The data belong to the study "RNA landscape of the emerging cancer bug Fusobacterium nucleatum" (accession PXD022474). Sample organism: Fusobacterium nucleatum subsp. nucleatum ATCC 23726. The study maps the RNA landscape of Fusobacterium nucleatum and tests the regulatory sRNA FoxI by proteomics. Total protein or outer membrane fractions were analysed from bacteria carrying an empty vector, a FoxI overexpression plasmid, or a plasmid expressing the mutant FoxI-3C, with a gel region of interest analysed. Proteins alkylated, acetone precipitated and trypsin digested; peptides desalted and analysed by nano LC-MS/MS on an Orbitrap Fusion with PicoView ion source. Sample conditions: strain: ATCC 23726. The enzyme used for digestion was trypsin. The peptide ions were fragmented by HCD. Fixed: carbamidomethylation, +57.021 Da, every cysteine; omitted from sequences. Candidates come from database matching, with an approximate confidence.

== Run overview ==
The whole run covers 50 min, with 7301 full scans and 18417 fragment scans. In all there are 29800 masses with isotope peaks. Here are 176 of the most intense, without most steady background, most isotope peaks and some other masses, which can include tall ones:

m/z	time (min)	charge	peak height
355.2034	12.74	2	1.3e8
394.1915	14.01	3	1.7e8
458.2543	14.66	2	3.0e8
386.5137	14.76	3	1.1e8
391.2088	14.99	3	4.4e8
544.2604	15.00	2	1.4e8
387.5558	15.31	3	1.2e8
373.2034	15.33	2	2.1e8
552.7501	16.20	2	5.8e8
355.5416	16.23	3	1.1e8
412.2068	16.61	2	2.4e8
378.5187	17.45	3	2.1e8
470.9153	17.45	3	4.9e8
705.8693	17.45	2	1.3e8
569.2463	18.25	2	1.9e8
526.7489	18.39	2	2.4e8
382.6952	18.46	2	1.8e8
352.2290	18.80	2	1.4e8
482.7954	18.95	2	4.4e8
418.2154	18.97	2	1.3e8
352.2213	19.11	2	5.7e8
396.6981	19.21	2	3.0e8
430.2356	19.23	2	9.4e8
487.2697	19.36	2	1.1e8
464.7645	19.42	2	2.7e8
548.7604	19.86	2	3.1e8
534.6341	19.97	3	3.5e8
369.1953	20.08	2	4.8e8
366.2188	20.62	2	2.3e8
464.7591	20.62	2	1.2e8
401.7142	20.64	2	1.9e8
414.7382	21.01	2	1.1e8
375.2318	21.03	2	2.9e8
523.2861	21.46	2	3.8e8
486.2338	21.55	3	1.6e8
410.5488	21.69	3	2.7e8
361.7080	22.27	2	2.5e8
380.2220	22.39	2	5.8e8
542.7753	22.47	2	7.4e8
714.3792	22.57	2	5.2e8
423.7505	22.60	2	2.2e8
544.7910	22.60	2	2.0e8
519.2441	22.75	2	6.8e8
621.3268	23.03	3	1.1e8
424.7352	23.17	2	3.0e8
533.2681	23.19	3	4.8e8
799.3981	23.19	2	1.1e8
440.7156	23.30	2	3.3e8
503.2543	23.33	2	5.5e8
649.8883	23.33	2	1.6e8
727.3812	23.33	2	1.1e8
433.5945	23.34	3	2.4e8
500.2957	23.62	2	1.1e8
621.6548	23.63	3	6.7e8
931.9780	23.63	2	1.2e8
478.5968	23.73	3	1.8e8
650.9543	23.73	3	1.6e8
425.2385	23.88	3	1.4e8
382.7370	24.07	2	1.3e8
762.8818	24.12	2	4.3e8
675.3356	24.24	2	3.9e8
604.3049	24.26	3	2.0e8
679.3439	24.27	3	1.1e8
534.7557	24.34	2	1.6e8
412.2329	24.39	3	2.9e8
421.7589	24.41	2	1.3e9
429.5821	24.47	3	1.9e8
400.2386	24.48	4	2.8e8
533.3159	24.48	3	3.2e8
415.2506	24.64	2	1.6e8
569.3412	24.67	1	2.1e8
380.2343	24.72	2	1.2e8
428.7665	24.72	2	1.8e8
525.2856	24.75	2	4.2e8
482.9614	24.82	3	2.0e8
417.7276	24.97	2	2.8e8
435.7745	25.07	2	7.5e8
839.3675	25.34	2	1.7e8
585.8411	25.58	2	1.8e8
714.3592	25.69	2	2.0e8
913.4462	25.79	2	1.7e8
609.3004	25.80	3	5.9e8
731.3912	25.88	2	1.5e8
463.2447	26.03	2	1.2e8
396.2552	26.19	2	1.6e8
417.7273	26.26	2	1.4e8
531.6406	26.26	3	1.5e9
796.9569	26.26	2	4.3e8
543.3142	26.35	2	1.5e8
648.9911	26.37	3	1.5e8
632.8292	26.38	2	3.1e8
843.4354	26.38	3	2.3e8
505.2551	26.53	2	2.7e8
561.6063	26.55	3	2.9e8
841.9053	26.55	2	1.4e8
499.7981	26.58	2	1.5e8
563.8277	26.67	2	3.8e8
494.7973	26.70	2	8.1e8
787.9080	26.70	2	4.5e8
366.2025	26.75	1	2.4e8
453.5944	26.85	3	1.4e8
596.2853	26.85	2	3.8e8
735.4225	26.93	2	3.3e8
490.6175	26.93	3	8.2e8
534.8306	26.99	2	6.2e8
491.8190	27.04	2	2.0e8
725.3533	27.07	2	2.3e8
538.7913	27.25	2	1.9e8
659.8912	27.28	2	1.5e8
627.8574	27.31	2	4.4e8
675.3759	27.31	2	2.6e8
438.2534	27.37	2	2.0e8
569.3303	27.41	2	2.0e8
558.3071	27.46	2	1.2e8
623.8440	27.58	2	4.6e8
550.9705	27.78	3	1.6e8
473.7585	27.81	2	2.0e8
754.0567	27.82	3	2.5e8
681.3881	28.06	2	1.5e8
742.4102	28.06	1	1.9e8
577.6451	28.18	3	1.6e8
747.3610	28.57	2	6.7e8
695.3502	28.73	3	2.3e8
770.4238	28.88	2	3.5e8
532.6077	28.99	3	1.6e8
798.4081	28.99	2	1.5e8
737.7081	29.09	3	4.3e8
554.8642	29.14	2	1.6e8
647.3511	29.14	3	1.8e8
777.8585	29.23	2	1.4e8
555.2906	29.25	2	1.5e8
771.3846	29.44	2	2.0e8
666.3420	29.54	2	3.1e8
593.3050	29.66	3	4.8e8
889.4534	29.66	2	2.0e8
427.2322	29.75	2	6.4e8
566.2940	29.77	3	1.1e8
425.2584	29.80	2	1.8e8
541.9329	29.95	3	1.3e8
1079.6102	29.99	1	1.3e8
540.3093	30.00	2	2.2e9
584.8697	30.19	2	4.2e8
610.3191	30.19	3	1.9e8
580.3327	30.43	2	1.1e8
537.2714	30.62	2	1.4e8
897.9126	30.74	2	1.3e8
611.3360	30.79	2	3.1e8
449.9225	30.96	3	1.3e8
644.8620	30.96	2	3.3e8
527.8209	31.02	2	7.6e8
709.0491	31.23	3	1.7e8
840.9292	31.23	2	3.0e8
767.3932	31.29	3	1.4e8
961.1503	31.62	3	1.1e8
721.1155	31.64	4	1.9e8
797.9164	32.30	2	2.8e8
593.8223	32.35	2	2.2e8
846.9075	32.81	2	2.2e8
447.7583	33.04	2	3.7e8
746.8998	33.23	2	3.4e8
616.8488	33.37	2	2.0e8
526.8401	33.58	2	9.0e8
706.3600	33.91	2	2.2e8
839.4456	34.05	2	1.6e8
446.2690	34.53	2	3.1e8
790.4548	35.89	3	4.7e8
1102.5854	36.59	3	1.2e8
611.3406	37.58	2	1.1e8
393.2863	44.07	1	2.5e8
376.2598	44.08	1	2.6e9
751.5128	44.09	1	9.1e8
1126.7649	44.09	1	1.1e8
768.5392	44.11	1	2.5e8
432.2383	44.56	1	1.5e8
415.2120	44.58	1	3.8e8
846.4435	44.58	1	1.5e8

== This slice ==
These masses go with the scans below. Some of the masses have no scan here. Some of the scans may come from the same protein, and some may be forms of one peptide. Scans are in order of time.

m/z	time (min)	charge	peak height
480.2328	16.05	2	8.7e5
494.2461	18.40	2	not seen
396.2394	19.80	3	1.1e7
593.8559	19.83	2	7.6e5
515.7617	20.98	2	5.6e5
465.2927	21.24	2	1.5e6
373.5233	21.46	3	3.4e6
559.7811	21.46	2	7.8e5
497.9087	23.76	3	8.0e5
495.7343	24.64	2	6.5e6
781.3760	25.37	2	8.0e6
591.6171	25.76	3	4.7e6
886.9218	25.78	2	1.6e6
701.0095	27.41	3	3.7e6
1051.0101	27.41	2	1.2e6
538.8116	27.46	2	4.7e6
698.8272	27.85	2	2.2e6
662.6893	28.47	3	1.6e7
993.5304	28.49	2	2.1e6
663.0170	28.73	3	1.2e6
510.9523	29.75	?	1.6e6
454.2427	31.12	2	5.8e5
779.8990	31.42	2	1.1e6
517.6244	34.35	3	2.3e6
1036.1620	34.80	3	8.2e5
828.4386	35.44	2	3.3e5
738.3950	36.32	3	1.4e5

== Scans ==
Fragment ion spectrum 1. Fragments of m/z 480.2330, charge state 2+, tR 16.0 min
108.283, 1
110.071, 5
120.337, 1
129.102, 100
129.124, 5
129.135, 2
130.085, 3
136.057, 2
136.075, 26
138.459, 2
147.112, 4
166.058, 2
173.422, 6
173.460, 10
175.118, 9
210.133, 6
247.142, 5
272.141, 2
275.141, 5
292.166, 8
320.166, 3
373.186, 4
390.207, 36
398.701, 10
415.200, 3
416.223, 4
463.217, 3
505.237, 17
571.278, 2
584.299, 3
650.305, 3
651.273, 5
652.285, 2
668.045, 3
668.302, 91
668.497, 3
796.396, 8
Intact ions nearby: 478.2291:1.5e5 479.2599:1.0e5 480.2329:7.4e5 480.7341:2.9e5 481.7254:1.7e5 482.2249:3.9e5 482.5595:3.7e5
Peak labels: 175.118 y1 +R | 390.207 y3 +TN | 505.237 y4 +D | 668.302 y5 +Y | 796.396 y6 +K | 398.701 y6(2+) | 292.166 b2 +YK | 373.186 y3-NH3 | 651.273 y5-NH3 | 275.141 b2-NH3 | 136.075 immonium Y
Peptide: YKYDTNR
ID confidence: high

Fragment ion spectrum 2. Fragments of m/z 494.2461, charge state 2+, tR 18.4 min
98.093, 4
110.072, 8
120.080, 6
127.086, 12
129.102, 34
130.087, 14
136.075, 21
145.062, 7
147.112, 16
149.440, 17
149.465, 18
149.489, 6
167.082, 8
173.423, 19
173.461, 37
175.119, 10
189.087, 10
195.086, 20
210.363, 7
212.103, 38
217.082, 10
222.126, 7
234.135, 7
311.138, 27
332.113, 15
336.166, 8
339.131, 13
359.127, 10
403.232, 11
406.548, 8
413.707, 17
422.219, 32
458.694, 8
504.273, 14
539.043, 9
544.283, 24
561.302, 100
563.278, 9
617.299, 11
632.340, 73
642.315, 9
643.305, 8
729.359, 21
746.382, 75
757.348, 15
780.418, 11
Peak labels: 403.232 y3 +RID | 561.302 y5 +GT | 632.340 y6 +A | 746.382 y7 +N | 422.219 y8(2+) +P | 145.062 b2 +SG | 729.359 y7-NH3 | 413.707 y8-NH3(2+) | 339.131 b4-NH3 | 212.103 int PN
Peptide: SGPNAGTRID
ID confidence: very high

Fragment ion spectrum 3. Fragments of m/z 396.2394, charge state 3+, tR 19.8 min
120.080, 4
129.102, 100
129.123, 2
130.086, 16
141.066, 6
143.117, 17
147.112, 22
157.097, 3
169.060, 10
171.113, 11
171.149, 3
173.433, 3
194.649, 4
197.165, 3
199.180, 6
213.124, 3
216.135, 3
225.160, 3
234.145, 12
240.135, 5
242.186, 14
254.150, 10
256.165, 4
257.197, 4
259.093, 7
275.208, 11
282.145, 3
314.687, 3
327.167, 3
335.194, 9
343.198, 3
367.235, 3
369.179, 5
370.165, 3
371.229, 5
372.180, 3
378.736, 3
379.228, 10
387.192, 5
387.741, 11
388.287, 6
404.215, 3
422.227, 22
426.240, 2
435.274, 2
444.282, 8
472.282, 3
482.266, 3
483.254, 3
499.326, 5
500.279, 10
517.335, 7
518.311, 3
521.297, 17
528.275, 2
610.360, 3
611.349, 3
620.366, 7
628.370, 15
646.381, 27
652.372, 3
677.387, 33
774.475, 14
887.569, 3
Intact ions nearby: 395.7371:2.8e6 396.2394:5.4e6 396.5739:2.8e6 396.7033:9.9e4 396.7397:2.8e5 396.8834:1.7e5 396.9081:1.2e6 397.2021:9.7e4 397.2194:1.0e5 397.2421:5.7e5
Peak labels: 147.112 y1 +K | 275.208 y2 +K | 388.287 y3 +L | 194.649 y3(2+) | 517.335 y4 +E | 646.381 y5 +E | 774.475 y6 +K | 387.741 y6(2+) | 887.569 y7 +I | 444.282 y7(2+) | 129.102 y1-H2O | 130.086 y1-NH3 | 257.197 y2-H2O | 499.326 y4-H2O | 628.370 y5-H2O | 314.687 y5-H2O(2+) | 378.736 y6-H2O(2+) | 379.228 y6-NH3(2+) | 435.274 y7-H2O(2+) | 169.060 b2-H2O | 282.145 b3-H2O | 652.372 b6-H2O | 371.229 int IKE
Peptide: EGIIKEELKK
ID confidence: very high

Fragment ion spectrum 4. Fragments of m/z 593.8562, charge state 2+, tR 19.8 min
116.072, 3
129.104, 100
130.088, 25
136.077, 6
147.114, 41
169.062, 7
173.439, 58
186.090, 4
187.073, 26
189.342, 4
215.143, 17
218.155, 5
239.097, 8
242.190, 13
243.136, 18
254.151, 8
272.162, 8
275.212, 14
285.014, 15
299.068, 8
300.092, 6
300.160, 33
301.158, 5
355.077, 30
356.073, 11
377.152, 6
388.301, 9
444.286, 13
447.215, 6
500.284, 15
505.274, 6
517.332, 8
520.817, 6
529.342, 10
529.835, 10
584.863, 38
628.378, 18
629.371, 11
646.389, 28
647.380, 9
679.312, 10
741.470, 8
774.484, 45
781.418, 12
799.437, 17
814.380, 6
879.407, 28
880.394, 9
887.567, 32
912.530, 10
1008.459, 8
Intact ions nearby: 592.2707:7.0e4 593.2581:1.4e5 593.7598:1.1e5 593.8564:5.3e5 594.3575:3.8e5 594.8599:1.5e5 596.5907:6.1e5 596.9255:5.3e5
The same neutral mass as scan 3, at another charge and at about the same time. The peaks in common include that scan's y1, y2, y4, y5, y6, y7 and y7(2+).
Peak labels: 147.114 y1 +K | 275.212 y2 +K | 388.301 y3 +L | 517.332 y4 +E | 646.389 y5 +E | 774.484 y6 +K | 887.567 y7 +I | 444.286 y7(2+) | 529.342 y9(2+) +GI | 187.073 b2 +EG | 300.160 b3 +I | 799.437 b7 | 912.530 b8 +L | 520.817 b9(2+) +K | 129.104 y1-H2O | 130.088 y1-NH3 | 628.378 y5-H2O | 629.371 y5-NH3 | 169.062 b2-H2O | 781.418 b7-H2O | 272.162 a3 | 584.863 precursor-H2O(2+)
Peptide: EGIIKEELKK
ID confidence: very high

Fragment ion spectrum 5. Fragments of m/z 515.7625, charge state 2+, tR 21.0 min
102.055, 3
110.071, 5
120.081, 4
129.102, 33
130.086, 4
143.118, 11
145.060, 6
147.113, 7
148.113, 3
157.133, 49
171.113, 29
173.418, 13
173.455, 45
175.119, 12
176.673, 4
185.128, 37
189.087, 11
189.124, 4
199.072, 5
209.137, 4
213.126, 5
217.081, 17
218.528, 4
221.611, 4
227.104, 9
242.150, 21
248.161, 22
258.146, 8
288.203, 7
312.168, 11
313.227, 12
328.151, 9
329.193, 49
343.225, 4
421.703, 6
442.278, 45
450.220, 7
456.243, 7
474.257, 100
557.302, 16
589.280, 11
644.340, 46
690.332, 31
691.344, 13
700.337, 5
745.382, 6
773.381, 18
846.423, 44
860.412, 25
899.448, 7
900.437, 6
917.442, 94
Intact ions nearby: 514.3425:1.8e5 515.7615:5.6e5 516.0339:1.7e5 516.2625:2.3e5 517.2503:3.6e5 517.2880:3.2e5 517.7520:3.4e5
Peak labels: 175.119 y1 +R | 329.193 y3 +PG | 442.278 y4 +I | 557.302 y5 +D | 644.340 y6 +S | 773.381 y7 +E | 860.412 y8 +S | 917.442 y9 +G | 171.113 b2 +IG | 258.146 b3 +S | 312.168 y3-NH3 | 421.703 y8-H2O(2+) | 450.220 y9-H2O(2+) | 143.118 a2 | 102.055 immonium E
Peptide: IGSESDIPGR
ID confidence: very high
Likely interfering peptide: LAGVTDPETK [z=2] - 147.113 y1 | 185.128 b2 | 242.150 b3 | 248.161 y2 | 474.257 y4 | 589.280 y5 | 690.332 y6 | 846.423 y8

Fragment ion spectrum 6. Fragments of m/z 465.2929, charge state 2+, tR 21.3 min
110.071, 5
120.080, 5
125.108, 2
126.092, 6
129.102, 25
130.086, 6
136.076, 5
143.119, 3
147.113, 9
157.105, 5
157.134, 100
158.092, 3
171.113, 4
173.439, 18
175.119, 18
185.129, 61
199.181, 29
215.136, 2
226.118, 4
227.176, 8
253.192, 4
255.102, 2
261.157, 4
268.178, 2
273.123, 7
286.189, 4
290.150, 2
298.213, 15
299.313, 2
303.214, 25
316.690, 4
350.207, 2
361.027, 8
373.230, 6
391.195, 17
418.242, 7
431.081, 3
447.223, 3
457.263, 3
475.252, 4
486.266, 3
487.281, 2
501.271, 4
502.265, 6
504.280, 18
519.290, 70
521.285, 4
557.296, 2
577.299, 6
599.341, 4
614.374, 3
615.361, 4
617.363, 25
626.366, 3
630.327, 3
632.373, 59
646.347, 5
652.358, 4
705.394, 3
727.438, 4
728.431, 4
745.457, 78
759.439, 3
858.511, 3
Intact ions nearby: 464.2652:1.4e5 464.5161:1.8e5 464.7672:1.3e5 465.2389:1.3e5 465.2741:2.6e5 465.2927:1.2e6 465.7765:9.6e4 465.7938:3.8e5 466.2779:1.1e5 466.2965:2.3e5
Peak labels: 147.113 y1 +K | 303.214 y2 +R | 418.242 y3 +D | 519.290 y4 +T | 632.373 y5 +I | 316.690 y5(2+) | 745.457 y6 +L | 373.230 y6(2+) | 185.129 b2 +AI | 298.213 b3 +L | 129.102 y1-H2O | 130.086 y1-NH3 | 286.189 y2-NH3 | 502.265 y4-NH3 | 728.431 y6-NH3 | 157.134 a2 | 199.181 int IL-CO | 227.176 int IL | 486.266 int ITDR
Peptide: AILITDRK
ID confidence: very high

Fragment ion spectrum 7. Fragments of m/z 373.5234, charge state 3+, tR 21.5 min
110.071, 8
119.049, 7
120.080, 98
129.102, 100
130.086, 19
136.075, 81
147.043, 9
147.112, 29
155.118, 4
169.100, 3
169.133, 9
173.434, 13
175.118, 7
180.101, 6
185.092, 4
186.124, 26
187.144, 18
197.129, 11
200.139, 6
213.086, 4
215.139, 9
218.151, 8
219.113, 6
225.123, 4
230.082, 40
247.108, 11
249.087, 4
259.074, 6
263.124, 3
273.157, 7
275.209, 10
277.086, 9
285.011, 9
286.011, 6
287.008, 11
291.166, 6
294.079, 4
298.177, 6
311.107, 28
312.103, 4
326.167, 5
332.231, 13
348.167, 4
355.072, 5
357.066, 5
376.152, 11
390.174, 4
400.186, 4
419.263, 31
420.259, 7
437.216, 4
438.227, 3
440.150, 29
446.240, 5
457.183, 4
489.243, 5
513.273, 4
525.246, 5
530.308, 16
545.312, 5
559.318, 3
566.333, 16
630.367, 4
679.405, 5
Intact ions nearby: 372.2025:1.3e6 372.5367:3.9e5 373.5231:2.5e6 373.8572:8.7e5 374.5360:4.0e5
Peak labels: 147.112 y1 +K | 275.209 y2 +K | 332.231 y3 +G | 419.263 y4 +S | 566.333 y5 +F | 311.107 b2 +YM[+15.9949] | 440.150 b3 +E | 129.102 y1-H2O | 130.086 y1-NH3 | 247.108 b2-CH4SO | 376.152 b3-CH4SO | 186.124 int GK | 259.074 int M[+15.9949]E-H2O | 273.157 int SGK | 277.086 int M[+15.9949]E | 120.080 immonium F | 136.075 immonium Y
Peptide: YM[+15.9949]EIFSGKK
ID confidence: very high

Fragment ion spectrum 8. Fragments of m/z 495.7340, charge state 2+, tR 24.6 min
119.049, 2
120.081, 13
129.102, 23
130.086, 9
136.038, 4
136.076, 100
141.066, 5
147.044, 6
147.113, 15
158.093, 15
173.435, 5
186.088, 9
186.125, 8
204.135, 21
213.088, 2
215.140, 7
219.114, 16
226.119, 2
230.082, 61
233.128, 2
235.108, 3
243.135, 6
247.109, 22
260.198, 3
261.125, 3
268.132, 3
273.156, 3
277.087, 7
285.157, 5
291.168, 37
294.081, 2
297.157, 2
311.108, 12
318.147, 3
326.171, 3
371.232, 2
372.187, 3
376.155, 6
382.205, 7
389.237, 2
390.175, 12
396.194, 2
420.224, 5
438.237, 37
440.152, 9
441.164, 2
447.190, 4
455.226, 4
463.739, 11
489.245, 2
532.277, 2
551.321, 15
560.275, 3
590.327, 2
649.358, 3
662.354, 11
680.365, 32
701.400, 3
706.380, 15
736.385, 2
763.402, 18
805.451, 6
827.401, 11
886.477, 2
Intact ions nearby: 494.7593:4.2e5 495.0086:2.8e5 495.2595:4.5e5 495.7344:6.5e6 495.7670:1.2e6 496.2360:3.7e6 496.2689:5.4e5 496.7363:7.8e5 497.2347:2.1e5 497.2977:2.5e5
Against scan 7, this peptide measures about 128.09 Da lighter. Recurring here: that scan's b2, b3 and y1. Shifted by that mass: that scan's y3 to 204.135 (y2 here), y4 to 291.168 (y3 here), y5 to 438.237 (y4 here).
Peak labels: 147.113 y1 +K | 204.135 y2 +G | 291.168 y3 +S | 438.237 y4 +F | 551.321 y5 +I | 680.365 y6 +E | 827.401 y7 +M[+15.9949] | 311.108 b2 +YM[+15.9949] | 440.152 b3 +E | 129.102 y1-H2O | 130.086 y1-NH3 | 186.125 y2-H2O | 273.156 y3-H2O | 420.224 y4-H2O | 662.354 y6-H2O | 763.402 y7-CH4SO | 247.109 b2-CH4SO | 376.155 b3-CH4SO | 463.739 precursor-CH4SO(2+) | 215.140 int EI-CO | 235.108 int FS | 243.135 int EI | 277.087 int M[+15.9949]E | 120.081 immonium F | 136.076 immonium Y
Peptide: YM[+15.9949]EIFSGK
ID confidence: very high

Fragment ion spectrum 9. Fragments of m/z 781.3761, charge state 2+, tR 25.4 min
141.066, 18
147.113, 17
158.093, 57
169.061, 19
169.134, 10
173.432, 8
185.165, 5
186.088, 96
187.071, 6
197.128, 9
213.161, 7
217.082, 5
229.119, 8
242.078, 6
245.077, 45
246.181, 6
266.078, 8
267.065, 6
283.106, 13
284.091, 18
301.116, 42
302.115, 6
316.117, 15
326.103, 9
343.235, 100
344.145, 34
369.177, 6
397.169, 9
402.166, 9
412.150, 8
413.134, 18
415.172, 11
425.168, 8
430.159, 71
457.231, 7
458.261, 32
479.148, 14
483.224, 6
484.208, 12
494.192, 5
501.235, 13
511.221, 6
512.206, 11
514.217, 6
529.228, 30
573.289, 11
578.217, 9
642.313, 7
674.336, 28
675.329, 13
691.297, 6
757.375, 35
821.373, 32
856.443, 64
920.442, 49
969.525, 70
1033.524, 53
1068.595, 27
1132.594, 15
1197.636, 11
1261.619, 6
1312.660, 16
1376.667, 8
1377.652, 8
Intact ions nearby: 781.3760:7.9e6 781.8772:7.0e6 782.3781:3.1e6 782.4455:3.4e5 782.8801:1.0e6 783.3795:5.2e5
Peak labels: 147.113 y1 +K | 246.181 y2 +V | 343.235 y3 +P | 458.261 y4 +D | 573.289 y5 +D | 674.336 y6 +T | 821.373 y7 +M[+15.9949] | 920.442 y8 +V | 1033.524 y9 +I | 1132.594 y10 +V | 1376.667 y12 +DE | 186.088 b2 +NA | 301.116 b3 +D | 430.159 b4 +E | 529.228 b5 +V | 642.313 b6 +I | 757.375 y7-CH4SO | 856.443 y8-CH4SO | 969.525 y9-CH4SO | 1068.595 y10-CH4SO | 1197.636 y11-CH4SO | 1312.660 y12-CH4SO | 169.061 b2-NH3 | 283.106 b3-H2O | 284.091 b3-NH3 | 412.150 b4-H2O | 413.134 b4-NH3 | 511.221 b5-H2O | 512.206 b5-NH3 | 158.093 a2 | 501.235 a5 | 169.134 int PV-CO | 185.165 int VI-CO | 187.071 int AD | 197.128 int PV | 213.161 int VI | 217.082 int TD | 229.119 int EV | 245.077 int DE | 316.117 int ADE | 344.145 int DEV | 457.231 int DEVI | 479.148 int M[+15.9949]TDD
Peptide: NADEVIVM[+15.9949]TDDPVK
ID confidence: very high

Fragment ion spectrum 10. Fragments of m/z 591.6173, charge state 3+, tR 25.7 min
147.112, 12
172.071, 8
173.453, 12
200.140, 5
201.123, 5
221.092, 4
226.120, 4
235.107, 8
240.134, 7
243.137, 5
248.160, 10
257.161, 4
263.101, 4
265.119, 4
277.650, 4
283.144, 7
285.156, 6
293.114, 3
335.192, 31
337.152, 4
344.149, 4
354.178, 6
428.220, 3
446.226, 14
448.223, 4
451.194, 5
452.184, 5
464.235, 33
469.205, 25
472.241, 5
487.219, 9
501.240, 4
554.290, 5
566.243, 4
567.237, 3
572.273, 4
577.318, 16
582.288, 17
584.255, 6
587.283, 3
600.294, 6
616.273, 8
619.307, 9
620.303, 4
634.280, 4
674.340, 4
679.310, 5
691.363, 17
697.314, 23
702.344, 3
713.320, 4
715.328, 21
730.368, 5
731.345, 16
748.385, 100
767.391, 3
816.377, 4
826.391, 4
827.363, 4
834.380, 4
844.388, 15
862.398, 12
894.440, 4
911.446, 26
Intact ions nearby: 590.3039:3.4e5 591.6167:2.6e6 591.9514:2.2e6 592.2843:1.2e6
Peak labels: 147.112 y1 +K | 248.160 y2 +T | 335.192 y3 +S | 464.235 y4 +E | 577.318 y5 +I | 691.363 y6 +N | 748.385 y7 +G | 911.446 y8 +Y | 587.283 y10(2+) +DF | 487.219 b4 | 600.294 b5 +I | 715.328 b6 +D | 862.398 b7 +F | 446.226 y4-H2O | 674.340 y6-NH3 | 730.368 y7-H2O | 731.345 y7-NH3 | 354.178 b3-H2O | 469.205 b4-H2O | 235.107 b4-H2O(2+) | 582.288 b5-H2O | 697.314 b6-H2O | 844.388 b7-H2O | 172.071 int GN | 221.092 int YG | 263.101 int DF | 285.156 int GNI | 472.241 int KDID
Peptide: ENKDIDFYGNIESTK
ID confidence: very high

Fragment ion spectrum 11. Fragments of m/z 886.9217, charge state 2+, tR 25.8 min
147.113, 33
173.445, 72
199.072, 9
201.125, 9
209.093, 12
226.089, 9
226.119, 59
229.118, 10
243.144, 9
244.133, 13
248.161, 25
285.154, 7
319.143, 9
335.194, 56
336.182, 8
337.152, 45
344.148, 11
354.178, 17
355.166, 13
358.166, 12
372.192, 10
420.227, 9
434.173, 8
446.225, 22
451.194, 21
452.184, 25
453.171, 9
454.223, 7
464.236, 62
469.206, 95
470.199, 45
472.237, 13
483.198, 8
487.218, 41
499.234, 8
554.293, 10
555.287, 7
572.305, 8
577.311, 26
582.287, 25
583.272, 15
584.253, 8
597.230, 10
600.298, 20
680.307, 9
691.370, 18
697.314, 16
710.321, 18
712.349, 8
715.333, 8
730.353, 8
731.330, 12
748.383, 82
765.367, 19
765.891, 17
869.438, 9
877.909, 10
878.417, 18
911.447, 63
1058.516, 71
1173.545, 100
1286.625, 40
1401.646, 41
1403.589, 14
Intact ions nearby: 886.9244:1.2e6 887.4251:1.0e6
Same neutral mass as scan 10, in a different charge state and at about the same time. Recurring here: that scan's y1, y2, y3, y4, y5, y6, y7 and y8.
Peak labels: 147.113 y1 +K | 248.161 y2 +T | 335.194 y3 +S | 464.236 y4 +E | 577.311 y5 +I | 691.370 y6 +N | 748.383 y7 +G | 911.447 y8 +Y | 1058.516 y9 +F | 1173.545 y10 +D | 1286.625 y11 +I | 1401.646 y12 +D | 765.367 y13(2+) +K | 372.192 b3 +ENK | 487.218 b4 +D | 600.298 b5 +I | 715.333 b6 +D | 446.225 y4-H2O | 354.178 b3-H2O | 355.166 b3-NH3 | 469.206 b4-H2O | 582.287 b5-H2O | 583.272 b5-NH3 | 697.314 b6-H2O | 572.305 a5 | 877.909 precursor-H2O(2+) | 878.417 precursor-NH3(2+) | 201.125 int DI-CO | 229.118 int DI | 243.144 int NK | 285.154 int GNI | 344.148 int DID | 472.237 int KDID
Peptide: ENKDIDFYGNIESTK
ID confidence: very high

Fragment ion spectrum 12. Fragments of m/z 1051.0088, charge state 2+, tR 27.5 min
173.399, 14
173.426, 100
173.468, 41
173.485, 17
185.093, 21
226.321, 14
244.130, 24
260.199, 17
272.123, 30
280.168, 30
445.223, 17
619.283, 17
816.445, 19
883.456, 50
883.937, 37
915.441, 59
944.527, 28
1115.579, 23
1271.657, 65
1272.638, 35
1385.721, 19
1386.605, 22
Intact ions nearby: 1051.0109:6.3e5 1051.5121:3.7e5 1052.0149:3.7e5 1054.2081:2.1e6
Peak labels: 260.199 y2 +LK | 816.445 y8 | 944.527 y9 +K | 1271.657 y12 +PDD | 915.441 y17(2+) | 272.123 b3 +DGV | 883.456 y17-CH4SO(2+) | 244.130 a3
Peptide: DGVPSIM[+15.9949]NPDDKGGLEEALK
ID confidence: high

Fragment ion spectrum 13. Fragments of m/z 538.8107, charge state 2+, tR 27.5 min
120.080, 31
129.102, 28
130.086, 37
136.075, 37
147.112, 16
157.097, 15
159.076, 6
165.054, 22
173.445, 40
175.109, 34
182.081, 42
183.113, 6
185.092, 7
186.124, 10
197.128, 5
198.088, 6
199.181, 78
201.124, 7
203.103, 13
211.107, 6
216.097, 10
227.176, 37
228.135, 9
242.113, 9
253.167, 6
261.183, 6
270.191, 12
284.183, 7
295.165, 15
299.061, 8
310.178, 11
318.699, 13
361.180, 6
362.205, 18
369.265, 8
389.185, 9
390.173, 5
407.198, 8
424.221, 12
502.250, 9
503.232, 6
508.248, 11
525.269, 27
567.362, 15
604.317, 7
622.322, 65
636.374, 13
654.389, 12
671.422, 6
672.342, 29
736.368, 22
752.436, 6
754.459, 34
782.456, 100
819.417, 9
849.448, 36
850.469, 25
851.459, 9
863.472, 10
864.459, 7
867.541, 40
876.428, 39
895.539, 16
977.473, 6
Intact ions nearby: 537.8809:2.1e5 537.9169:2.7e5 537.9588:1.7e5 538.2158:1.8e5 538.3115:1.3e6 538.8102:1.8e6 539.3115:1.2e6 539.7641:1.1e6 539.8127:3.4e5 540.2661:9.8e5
Peak labels: nothing assigned
Peptide: no peptide assigned

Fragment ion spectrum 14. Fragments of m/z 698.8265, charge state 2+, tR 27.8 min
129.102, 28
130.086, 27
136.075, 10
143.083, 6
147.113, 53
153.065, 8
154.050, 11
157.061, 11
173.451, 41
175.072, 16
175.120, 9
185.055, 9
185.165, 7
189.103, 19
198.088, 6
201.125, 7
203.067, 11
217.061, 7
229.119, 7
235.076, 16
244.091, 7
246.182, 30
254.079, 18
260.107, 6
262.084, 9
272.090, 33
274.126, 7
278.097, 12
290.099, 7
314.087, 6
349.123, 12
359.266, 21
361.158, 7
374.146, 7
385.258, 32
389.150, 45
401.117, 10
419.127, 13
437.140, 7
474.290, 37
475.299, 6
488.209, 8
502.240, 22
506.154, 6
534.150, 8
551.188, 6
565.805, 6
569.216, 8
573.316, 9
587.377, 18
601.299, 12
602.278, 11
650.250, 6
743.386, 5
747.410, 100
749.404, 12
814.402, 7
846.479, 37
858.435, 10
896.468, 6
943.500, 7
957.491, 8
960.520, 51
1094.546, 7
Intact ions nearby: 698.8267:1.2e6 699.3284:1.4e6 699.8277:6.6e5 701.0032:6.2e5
Peak labels: 147.113 y1 +K | 246.182 y2 +V | 359.266 y3 +L | 474.290 y4 +D | 587.377 y5 +I | 747.410 y6 +C | 846.479 y7 +V | 960.520 y8 +N | 203.067 b2 +DS | 290.099 b3 +S | 437.140 b4 +M[+15.9949] | 650.250 b6 +NV | 129.102 y1-H2O | 130.086 y1-NH3 | 943.500 y8-NH3 | 185.055 b2-H2O | 272.090 b3-H2O | 419.127 b4-H2O | 534.150 b5-NH3 | 175.072 a2 | 201.125 int ID-CO | 229.119 int ID | 235.076 int SM[+15.9949] | 260.107 int VC | 262.084 int M[+15.9949]N | 361.158 int M[+15.9949]NV | 389.150 int CID
Peptide: DSSM[+15.9949]NVCIDLVK
ID confidence: very high

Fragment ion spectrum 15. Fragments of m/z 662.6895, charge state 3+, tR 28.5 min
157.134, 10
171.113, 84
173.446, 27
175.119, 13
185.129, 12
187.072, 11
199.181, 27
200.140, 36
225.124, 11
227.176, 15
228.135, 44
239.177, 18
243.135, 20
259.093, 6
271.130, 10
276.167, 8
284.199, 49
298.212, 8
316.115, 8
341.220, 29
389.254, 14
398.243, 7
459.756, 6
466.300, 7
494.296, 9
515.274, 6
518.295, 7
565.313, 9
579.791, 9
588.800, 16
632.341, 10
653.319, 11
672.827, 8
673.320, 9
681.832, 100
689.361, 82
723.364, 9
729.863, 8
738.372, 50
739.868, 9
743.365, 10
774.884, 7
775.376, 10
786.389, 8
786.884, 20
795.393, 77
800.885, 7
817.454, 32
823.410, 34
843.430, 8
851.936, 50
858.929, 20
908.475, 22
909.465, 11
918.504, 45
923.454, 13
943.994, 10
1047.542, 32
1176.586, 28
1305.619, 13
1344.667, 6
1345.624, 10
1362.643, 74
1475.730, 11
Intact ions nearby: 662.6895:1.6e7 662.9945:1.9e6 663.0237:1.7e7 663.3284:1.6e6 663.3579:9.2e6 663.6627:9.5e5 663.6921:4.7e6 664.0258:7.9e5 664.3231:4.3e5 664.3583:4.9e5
Peak labels: 175.119 y1 +R | 276.167 y2 +T | 389.254 y3 +L | 518.295 y4 +E | 632.341 y5 +N | 689.361 y6 +G | 817.454 y7 +K | 918.504 y8 +T | 459.756 y8(2+) | 1047.542 y9 +E | 1176.586 y10 +E | 588.800 y10(2+) | 1305.619 y11 +E | 653.319 y11(2+) | 1362.643 y12 +G | 681.832 y12(2+) | 1475.730 y13 +I | 738.372 y13(2+) | 795.393 y14(2+) +N | 851.936 y15(2+) +L | 908.475 y16(2+) +L | 943.994 y17(2+) +A | 171.113 b2 +VA | 284.199 b3 +L | 515.274 y9-H2O(2+) | 579.791 y10-H2O(2+) | 1345.624 y12-NH3 | 672.827 y12-H2O(2+) | 673.320 y12-NH3(2+) | 729.863 y13-NH3(2+) | 786.389 y14-H2O(2+) | 786.884 y14-NH3(2+) | 843.430 y15-NH3(2+) | 494.296 b5-NH3 | 157.134 int AL-CO | 185.129 int AL | 187.072 int GE | 199.181 int LL-CO | 200.140 int LN-CO | 225.124 int EL-H2O | 227.176 int LL | 228.135 int LN | 243.135 int EL | 259.093 int EE | 298.212 int ALL | 316.115 int GEE | 341.220 int LLN | 398.243 int LNIG
Peptide: VALLNIGEEETKGNELTR
ID confidence: very high

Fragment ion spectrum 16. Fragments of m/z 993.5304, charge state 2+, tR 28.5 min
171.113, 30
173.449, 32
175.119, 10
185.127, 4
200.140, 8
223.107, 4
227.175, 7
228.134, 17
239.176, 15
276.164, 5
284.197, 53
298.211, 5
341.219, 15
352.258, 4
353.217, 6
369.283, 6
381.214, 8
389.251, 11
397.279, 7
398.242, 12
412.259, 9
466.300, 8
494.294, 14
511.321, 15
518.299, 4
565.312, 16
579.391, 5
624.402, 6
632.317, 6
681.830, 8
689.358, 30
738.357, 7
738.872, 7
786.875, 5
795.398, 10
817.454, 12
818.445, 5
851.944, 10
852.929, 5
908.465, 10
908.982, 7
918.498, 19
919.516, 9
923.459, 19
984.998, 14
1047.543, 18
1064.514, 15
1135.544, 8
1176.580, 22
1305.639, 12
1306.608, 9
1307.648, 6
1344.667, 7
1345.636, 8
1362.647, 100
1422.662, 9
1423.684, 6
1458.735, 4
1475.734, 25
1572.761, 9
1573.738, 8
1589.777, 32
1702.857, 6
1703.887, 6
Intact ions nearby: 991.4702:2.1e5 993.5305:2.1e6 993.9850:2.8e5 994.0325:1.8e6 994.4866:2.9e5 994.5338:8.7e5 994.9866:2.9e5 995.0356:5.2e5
The same neutral mass as scan 15, at another charge and at about the same time. Recurring here: that scan's y11, y12, y12(2+), y13, y13(2+), y14(2+), y15(2+) and y16(2+).
Peak labels: 175.119 y1 +R | 276.164 y2 +T | 389.251 y3 +L | 518.299 y4 +E | 689.358 y6 +GN | 817.454 y7 +K | 918.498 y8 +T | 1047.543 y9 +E | 1176.580 y10 +E | 1305.639 y11 +E | 1362.647 y12 +G | 681.830 y12(2+) | 1475.734 y13 +I | 738.357 y13(2+) | 1589.777 y14 +N | 795.398 y14(2+) | 1702.857 y15 +L | 851.944 y15(2+) | 908.465 y16(2+) +L | 171.113 b2 +VA | 284.197 b3 +L | 397.279 b4 +L | 511.321 b5 +N | 624.402 b6 +I | 1345.636 y12-NH3 | 1572.761 y14-NH3 | 786.875 y14-NH3(2+) | 494.294 b5-NH3 | 185.127 int AL | 200.140 int LN-CO | 227.175 int LL | 228.134 int LN | 298.211 int ALL | 341.219 int LLN | 398.242 int LNIG | 412.259 int ALLN
Peptide: VALLNIGEEETKGNELTR
ID confidence: very high

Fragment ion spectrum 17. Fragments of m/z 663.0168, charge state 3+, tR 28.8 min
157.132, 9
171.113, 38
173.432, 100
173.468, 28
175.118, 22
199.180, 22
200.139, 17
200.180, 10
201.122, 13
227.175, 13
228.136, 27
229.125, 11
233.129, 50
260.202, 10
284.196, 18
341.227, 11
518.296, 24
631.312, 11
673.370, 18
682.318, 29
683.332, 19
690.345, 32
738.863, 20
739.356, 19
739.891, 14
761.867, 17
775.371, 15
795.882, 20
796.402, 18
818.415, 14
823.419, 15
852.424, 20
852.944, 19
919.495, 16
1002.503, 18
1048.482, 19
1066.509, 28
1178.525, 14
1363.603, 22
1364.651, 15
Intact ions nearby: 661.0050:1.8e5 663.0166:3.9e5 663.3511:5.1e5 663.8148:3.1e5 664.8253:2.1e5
Compared with scan 15, this peptide measures about 0.98 Da heavier. Shared peaks include scan 15's b2, b3, y1 and y4. Shifted by that mass, divided by the ion's charge: scan 15's y6 to 690.345, y8 to 919.495, y12(2+) to 682.318, y13(2+) to 738.863, y14(2+) to 795.882.
Peak labels: 175.118 y1 +R | 518.296 y4 +ELT | 690.345 y6 +GN[+0.9840] | 919.495 y8 +TK | 682.318 y12(2+) | 738.863 y13(2+) +I | 795.882 y14(2+) +N | 852.424 y15(2+) +L | 171.113 b2 +VA | 284.196 b3 +L
Peptide: VALLNIGEEETKGN[+0.9840]ELTR
ID confidence: very high

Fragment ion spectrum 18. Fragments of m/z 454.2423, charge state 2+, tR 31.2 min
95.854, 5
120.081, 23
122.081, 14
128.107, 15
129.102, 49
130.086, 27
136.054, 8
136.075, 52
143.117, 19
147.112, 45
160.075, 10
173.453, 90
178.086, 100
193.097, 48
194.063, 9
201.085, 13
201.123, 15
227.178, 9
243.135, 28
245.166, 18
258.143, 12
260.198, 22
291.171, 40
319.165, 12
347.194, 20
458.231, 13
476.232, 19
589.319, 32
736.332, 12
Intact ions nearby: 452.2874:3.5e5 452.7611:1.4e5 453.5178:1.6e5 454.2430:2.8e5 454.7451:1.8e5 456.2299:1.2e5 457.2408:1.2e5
Peak labels: nothing assigned
Peptide: no reliable match

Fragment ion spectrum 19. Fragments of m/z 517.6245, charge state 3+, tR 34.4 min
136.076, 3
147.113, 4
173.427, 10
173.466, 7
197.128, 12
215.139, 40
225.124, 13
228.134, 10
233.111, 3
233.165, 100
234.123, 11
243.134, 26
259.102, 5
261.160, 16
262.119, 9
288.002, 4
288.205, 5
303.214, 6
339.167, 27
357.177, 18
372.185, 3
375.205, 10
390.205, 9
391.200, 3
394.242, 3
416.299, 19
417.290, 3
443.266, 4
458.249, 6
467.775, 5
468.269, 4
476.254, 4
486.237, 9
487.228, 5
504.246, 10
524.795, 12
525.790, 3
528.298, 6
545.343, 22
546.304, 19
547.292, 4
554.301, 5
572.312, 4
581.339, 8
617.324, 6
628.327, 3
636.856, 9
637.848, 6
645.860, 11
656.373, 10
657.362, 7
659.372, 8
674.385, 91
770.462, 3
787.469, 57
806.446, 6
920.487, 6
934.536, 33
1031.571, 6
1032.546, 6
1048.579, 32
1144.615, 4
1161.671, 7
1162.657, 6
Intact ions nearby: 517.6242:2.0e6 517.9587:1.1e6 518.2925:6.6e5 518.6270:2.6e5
Peak labels: 147.113 y1 +K | 303.214 y2 +R | 416.299 y3 +L | 545.343 y4 +E | 674.385 y5 +E | 787.469 y6 +I | 394.242 y6(2+) | 934.536 y7 +F | 467.775 y7(2+) | 1048.579 y8 +N | 524.795 y8(2+) | 1161.671 y9 +L | 581.339 y9(2+) | 645.860 y10(2+) +E | 261.160 b2 +FI | 390.205 b3 +E | 617.324 b5 +LN | 656.373 y5-H2O | 657.362 y5-NH3 | 1031.571 y8-NH3 | 636.856 y10-H2O(2+) | 233.165 a2 | 215.139 int IE-CO | 225.124 int IE-H2O | 228.134 int LN | 234.123 int NF-CO | 243.134 int IE | 262.119 int NF | 339.167 int ELN-H2O | 357.177 int ELN | 375.205 int LNF | 504.246 int ELNF
Peptide: FIELNFIEELRK
ID confidence: very high

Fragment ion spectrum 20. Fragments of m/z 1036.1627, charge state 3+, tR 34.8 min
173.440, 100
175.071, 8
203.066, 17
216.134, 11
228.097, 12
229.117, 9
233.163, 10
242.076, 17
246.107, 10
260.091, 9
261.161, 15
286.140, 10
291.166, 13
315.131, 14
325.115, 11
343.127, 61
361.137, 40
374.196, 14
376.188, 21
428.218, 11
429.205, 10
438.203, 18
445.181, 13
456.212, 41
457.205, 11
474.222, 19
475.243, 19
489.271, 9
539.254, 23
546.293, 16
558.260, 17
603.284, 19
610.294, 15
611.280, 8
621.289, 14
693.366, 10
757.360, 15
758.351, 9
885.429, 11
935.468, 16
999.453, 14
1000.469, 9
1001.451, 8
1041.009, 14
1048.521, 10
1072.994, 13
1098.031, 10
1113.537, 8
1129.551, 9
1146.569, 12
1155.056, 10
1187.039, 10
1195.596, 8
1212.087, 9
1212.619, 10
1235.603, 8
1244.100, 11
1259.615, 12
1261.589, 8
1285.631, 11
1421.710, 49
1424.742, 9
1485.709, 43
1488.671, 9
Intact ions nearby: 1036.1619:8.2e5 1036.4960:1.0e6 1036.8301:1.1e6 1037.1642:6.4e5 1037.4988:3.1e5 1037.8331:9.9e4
Peak labels: 291.166 y3 +GSK | 438.203 y4 +M[+15.9949] | 539.254 y5 +T | 610.294 y6 +A | 757.360 y7 +F | 885.429 y8 +Q | 999.453 y9 +N | 1259.615 y11 +FL | 1485.709 y13 +PE | 1072.994 y20(2+) | 1129.551 y21(2+) +L | 1187.039 y22(2+) +D | 203.066 b2 +DS | 260.091 b3 +G | 361.137 b4 +T | 474.222 b5 +L | 621.289 b6 +F | 216.134 y2-H2O | 546.293 y6-CH4SO | 935.468 y9-CH4SO | 1421.710 y13-CH4SO | 1000.469 y18-NH3(2+) | 1041.009 y20-CH4SO(2+) | 1155.056 y22-CH4SO(2+) | 242.076 b3-H2O | 343.127 b4-H2O | 456.212 b5-H2O | 603.284 b6-H2O | 175.071 a2 | 228.097 int SGT-H2O | 246.107 int SGT | 261.161 int LF | 286.140 int DLG | 376.188 int FLD | 428.218 int DSKP | 489.271 int LFLD
Peptide: DSGTLFLDLGANSDSKPEFLNQFATM[+15.9949]GSK
ID confidence: very high

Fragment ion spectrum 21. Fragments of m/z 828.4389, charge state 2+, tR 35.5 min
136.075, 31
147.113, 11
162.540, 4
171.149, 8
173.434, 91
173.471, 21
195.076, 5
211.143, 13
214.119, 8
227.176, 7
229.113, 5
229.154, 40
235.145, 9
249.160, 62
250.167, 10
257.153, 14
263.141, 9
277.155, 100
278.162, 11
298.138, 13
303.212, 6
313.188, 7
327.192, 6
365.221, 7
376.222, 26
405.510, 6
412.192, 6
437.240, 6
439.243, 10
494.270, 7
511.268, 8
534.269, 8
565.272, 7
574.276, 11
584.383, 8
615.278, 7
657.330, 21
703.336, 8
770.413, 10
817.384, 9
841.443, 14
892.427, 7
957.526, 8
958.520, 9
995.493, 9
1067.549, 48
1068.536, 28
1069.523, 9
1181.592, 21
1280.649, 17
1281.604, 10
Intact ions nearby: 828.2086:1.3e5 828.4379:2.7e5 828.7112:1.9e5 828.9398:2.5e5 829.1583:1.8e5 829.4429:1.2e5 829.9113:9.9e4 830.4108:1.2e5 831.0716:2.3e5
Peak labels: 147.113 y1 +K | 365.221 y3 +FA | 494.270 y4 +E | 657.330 y5 +Y | 770.413 y6 +L | 841.443 y7 +A | 1067.549 y9 +PE | 534.269 y9(2+) | 1181.592 y10 +N | 1280.649 y11 +V | 277.155 b2 +IY | 376.222 b3 +V | 249.160 a2 | 214.119 int VN | 235.145 int YV-CO | 263.141 int YV | 298.138 int PEA | 313.188 int VVN | 703.336 int PEALYE | 136.075 immonium Y
Peptide: IYVVNPEALYEFAK
ID confidence: very high

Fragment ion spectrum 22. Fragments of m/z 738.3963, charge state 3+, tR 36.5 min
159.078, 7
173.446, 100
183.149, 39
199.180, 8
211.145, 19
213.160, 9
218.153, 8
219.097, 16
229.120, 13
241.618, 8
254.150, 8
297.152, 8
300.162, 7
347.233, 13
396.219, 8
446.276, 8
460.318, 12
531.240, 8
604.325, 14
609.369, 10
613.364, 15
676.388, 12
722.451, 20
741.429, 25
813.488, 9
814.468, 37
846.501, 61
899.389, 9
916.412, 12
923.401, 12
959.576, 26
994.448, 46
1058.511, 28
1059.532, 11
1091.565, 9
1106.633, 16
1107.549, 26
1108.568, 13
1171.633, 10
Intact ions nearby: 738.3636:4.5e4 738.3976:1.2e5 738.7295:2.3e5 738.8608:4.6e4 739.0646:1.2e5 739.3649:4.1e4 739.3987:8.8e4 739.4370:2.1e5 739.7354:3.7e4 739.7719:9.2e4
Peak labels: 347.233 y3 +SLK | 460.318 y4 +L | 676.388 y6 +SE | 846.501 y8 +GL | 959.576 y9 +L | 1106.633 y10 +F | 923.401 b9 | 994.448 b10 +A | 1107.549 b11 +I
Peptide: KTEASEYGGAIFLGLSELSLK
ID confidence: high

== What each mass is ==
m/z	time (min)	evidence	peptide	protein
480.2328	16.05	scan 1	YKYDTNR	plsX
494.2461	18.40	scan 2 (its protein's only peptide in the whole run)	SGPNAGTRID	pdxH2 (rests on one peptide)
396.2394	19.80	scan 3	EGIIKEELKK	plsX
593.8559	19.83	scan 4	EGIIKEELKK	plsX
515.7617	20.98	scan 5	IGSESDIPGR	Uncharacterized protein (D5R9Y1)
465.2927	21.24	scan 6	AILITDRK	etfB
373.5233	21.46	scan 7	YM[+15.9949]EIFSGKK	plsX
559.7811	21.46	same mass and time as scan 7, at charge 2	YM[+15.9949]EIFSGKK	plsX
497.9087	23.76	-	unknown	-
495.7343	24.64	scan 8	YM[+15.9949]EIFSGK	plsX
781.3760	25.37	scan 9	NADEVIVM[+15.9949]TDDPVK	plsX
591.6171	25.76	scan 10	ENKDIDFYGNIESTK	plsX
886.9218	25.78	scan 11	ENKDIDFYGNIESTK	plsX
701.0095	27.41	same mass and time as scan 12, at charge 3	DGVPSIM[+15.9949]NPDDKGGLEEALK	etfB
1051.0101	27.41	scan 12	DGVPSIM[+15.9949]NPDDKGGLEEALK	etfB
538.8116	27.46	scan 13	unknown	-
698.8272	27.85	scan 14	DSSM[+15.9949]NVCIDLVK	plsX
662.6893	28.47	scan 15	VALLNIGEEETKGNELTR	plsX
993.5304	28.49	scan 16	VALLNIGEEETKGNELTR	plsX
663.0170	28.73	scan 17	VALLNIGEEETKGN[+0.9840]ELTR	plsX
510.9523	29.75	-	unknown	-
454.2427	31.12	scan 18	unknown	-
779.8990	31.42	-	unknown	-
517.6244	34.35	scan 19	FIELNFIEELRK	plsX
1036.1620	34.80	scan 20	DSGTLFLDLGANSDSKPEFLNQFATM[+15.9949]GSK	plsX
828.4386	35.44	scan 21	IYVVNPEALYEFAK	Uncharacterized protein (D5R9Y1)
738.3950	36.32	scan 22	KTEASEYGGAIFLGLSELSLK	plsX

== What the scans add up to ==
- Scans 1, 3, 4, 7, 8, 9, 10, 11, 14, 15, 16, 17, 19, 20 and 22: 11 peptides of Phosphate acyltransferase (plsX, Q8RGX8). These scans cover residues 39-55, 60-73, 80-91, 135-172, 176-193, 201-215, 276-296 and 316-327 of its 332 residues.
- Scans 5 and 21: 2 peptides of Uncharacterized protein (HMPREF0397_0016, D5R9Y1). These scans cover residues 157-166 and 331-344 of its 370 residues.
- Scans 6 and 12: 2 peptides of Electron transfer flavoprotein domain protein (etfB, D5RDU8). These scans cover residues 28-47 and 81-88 of its 262 residues.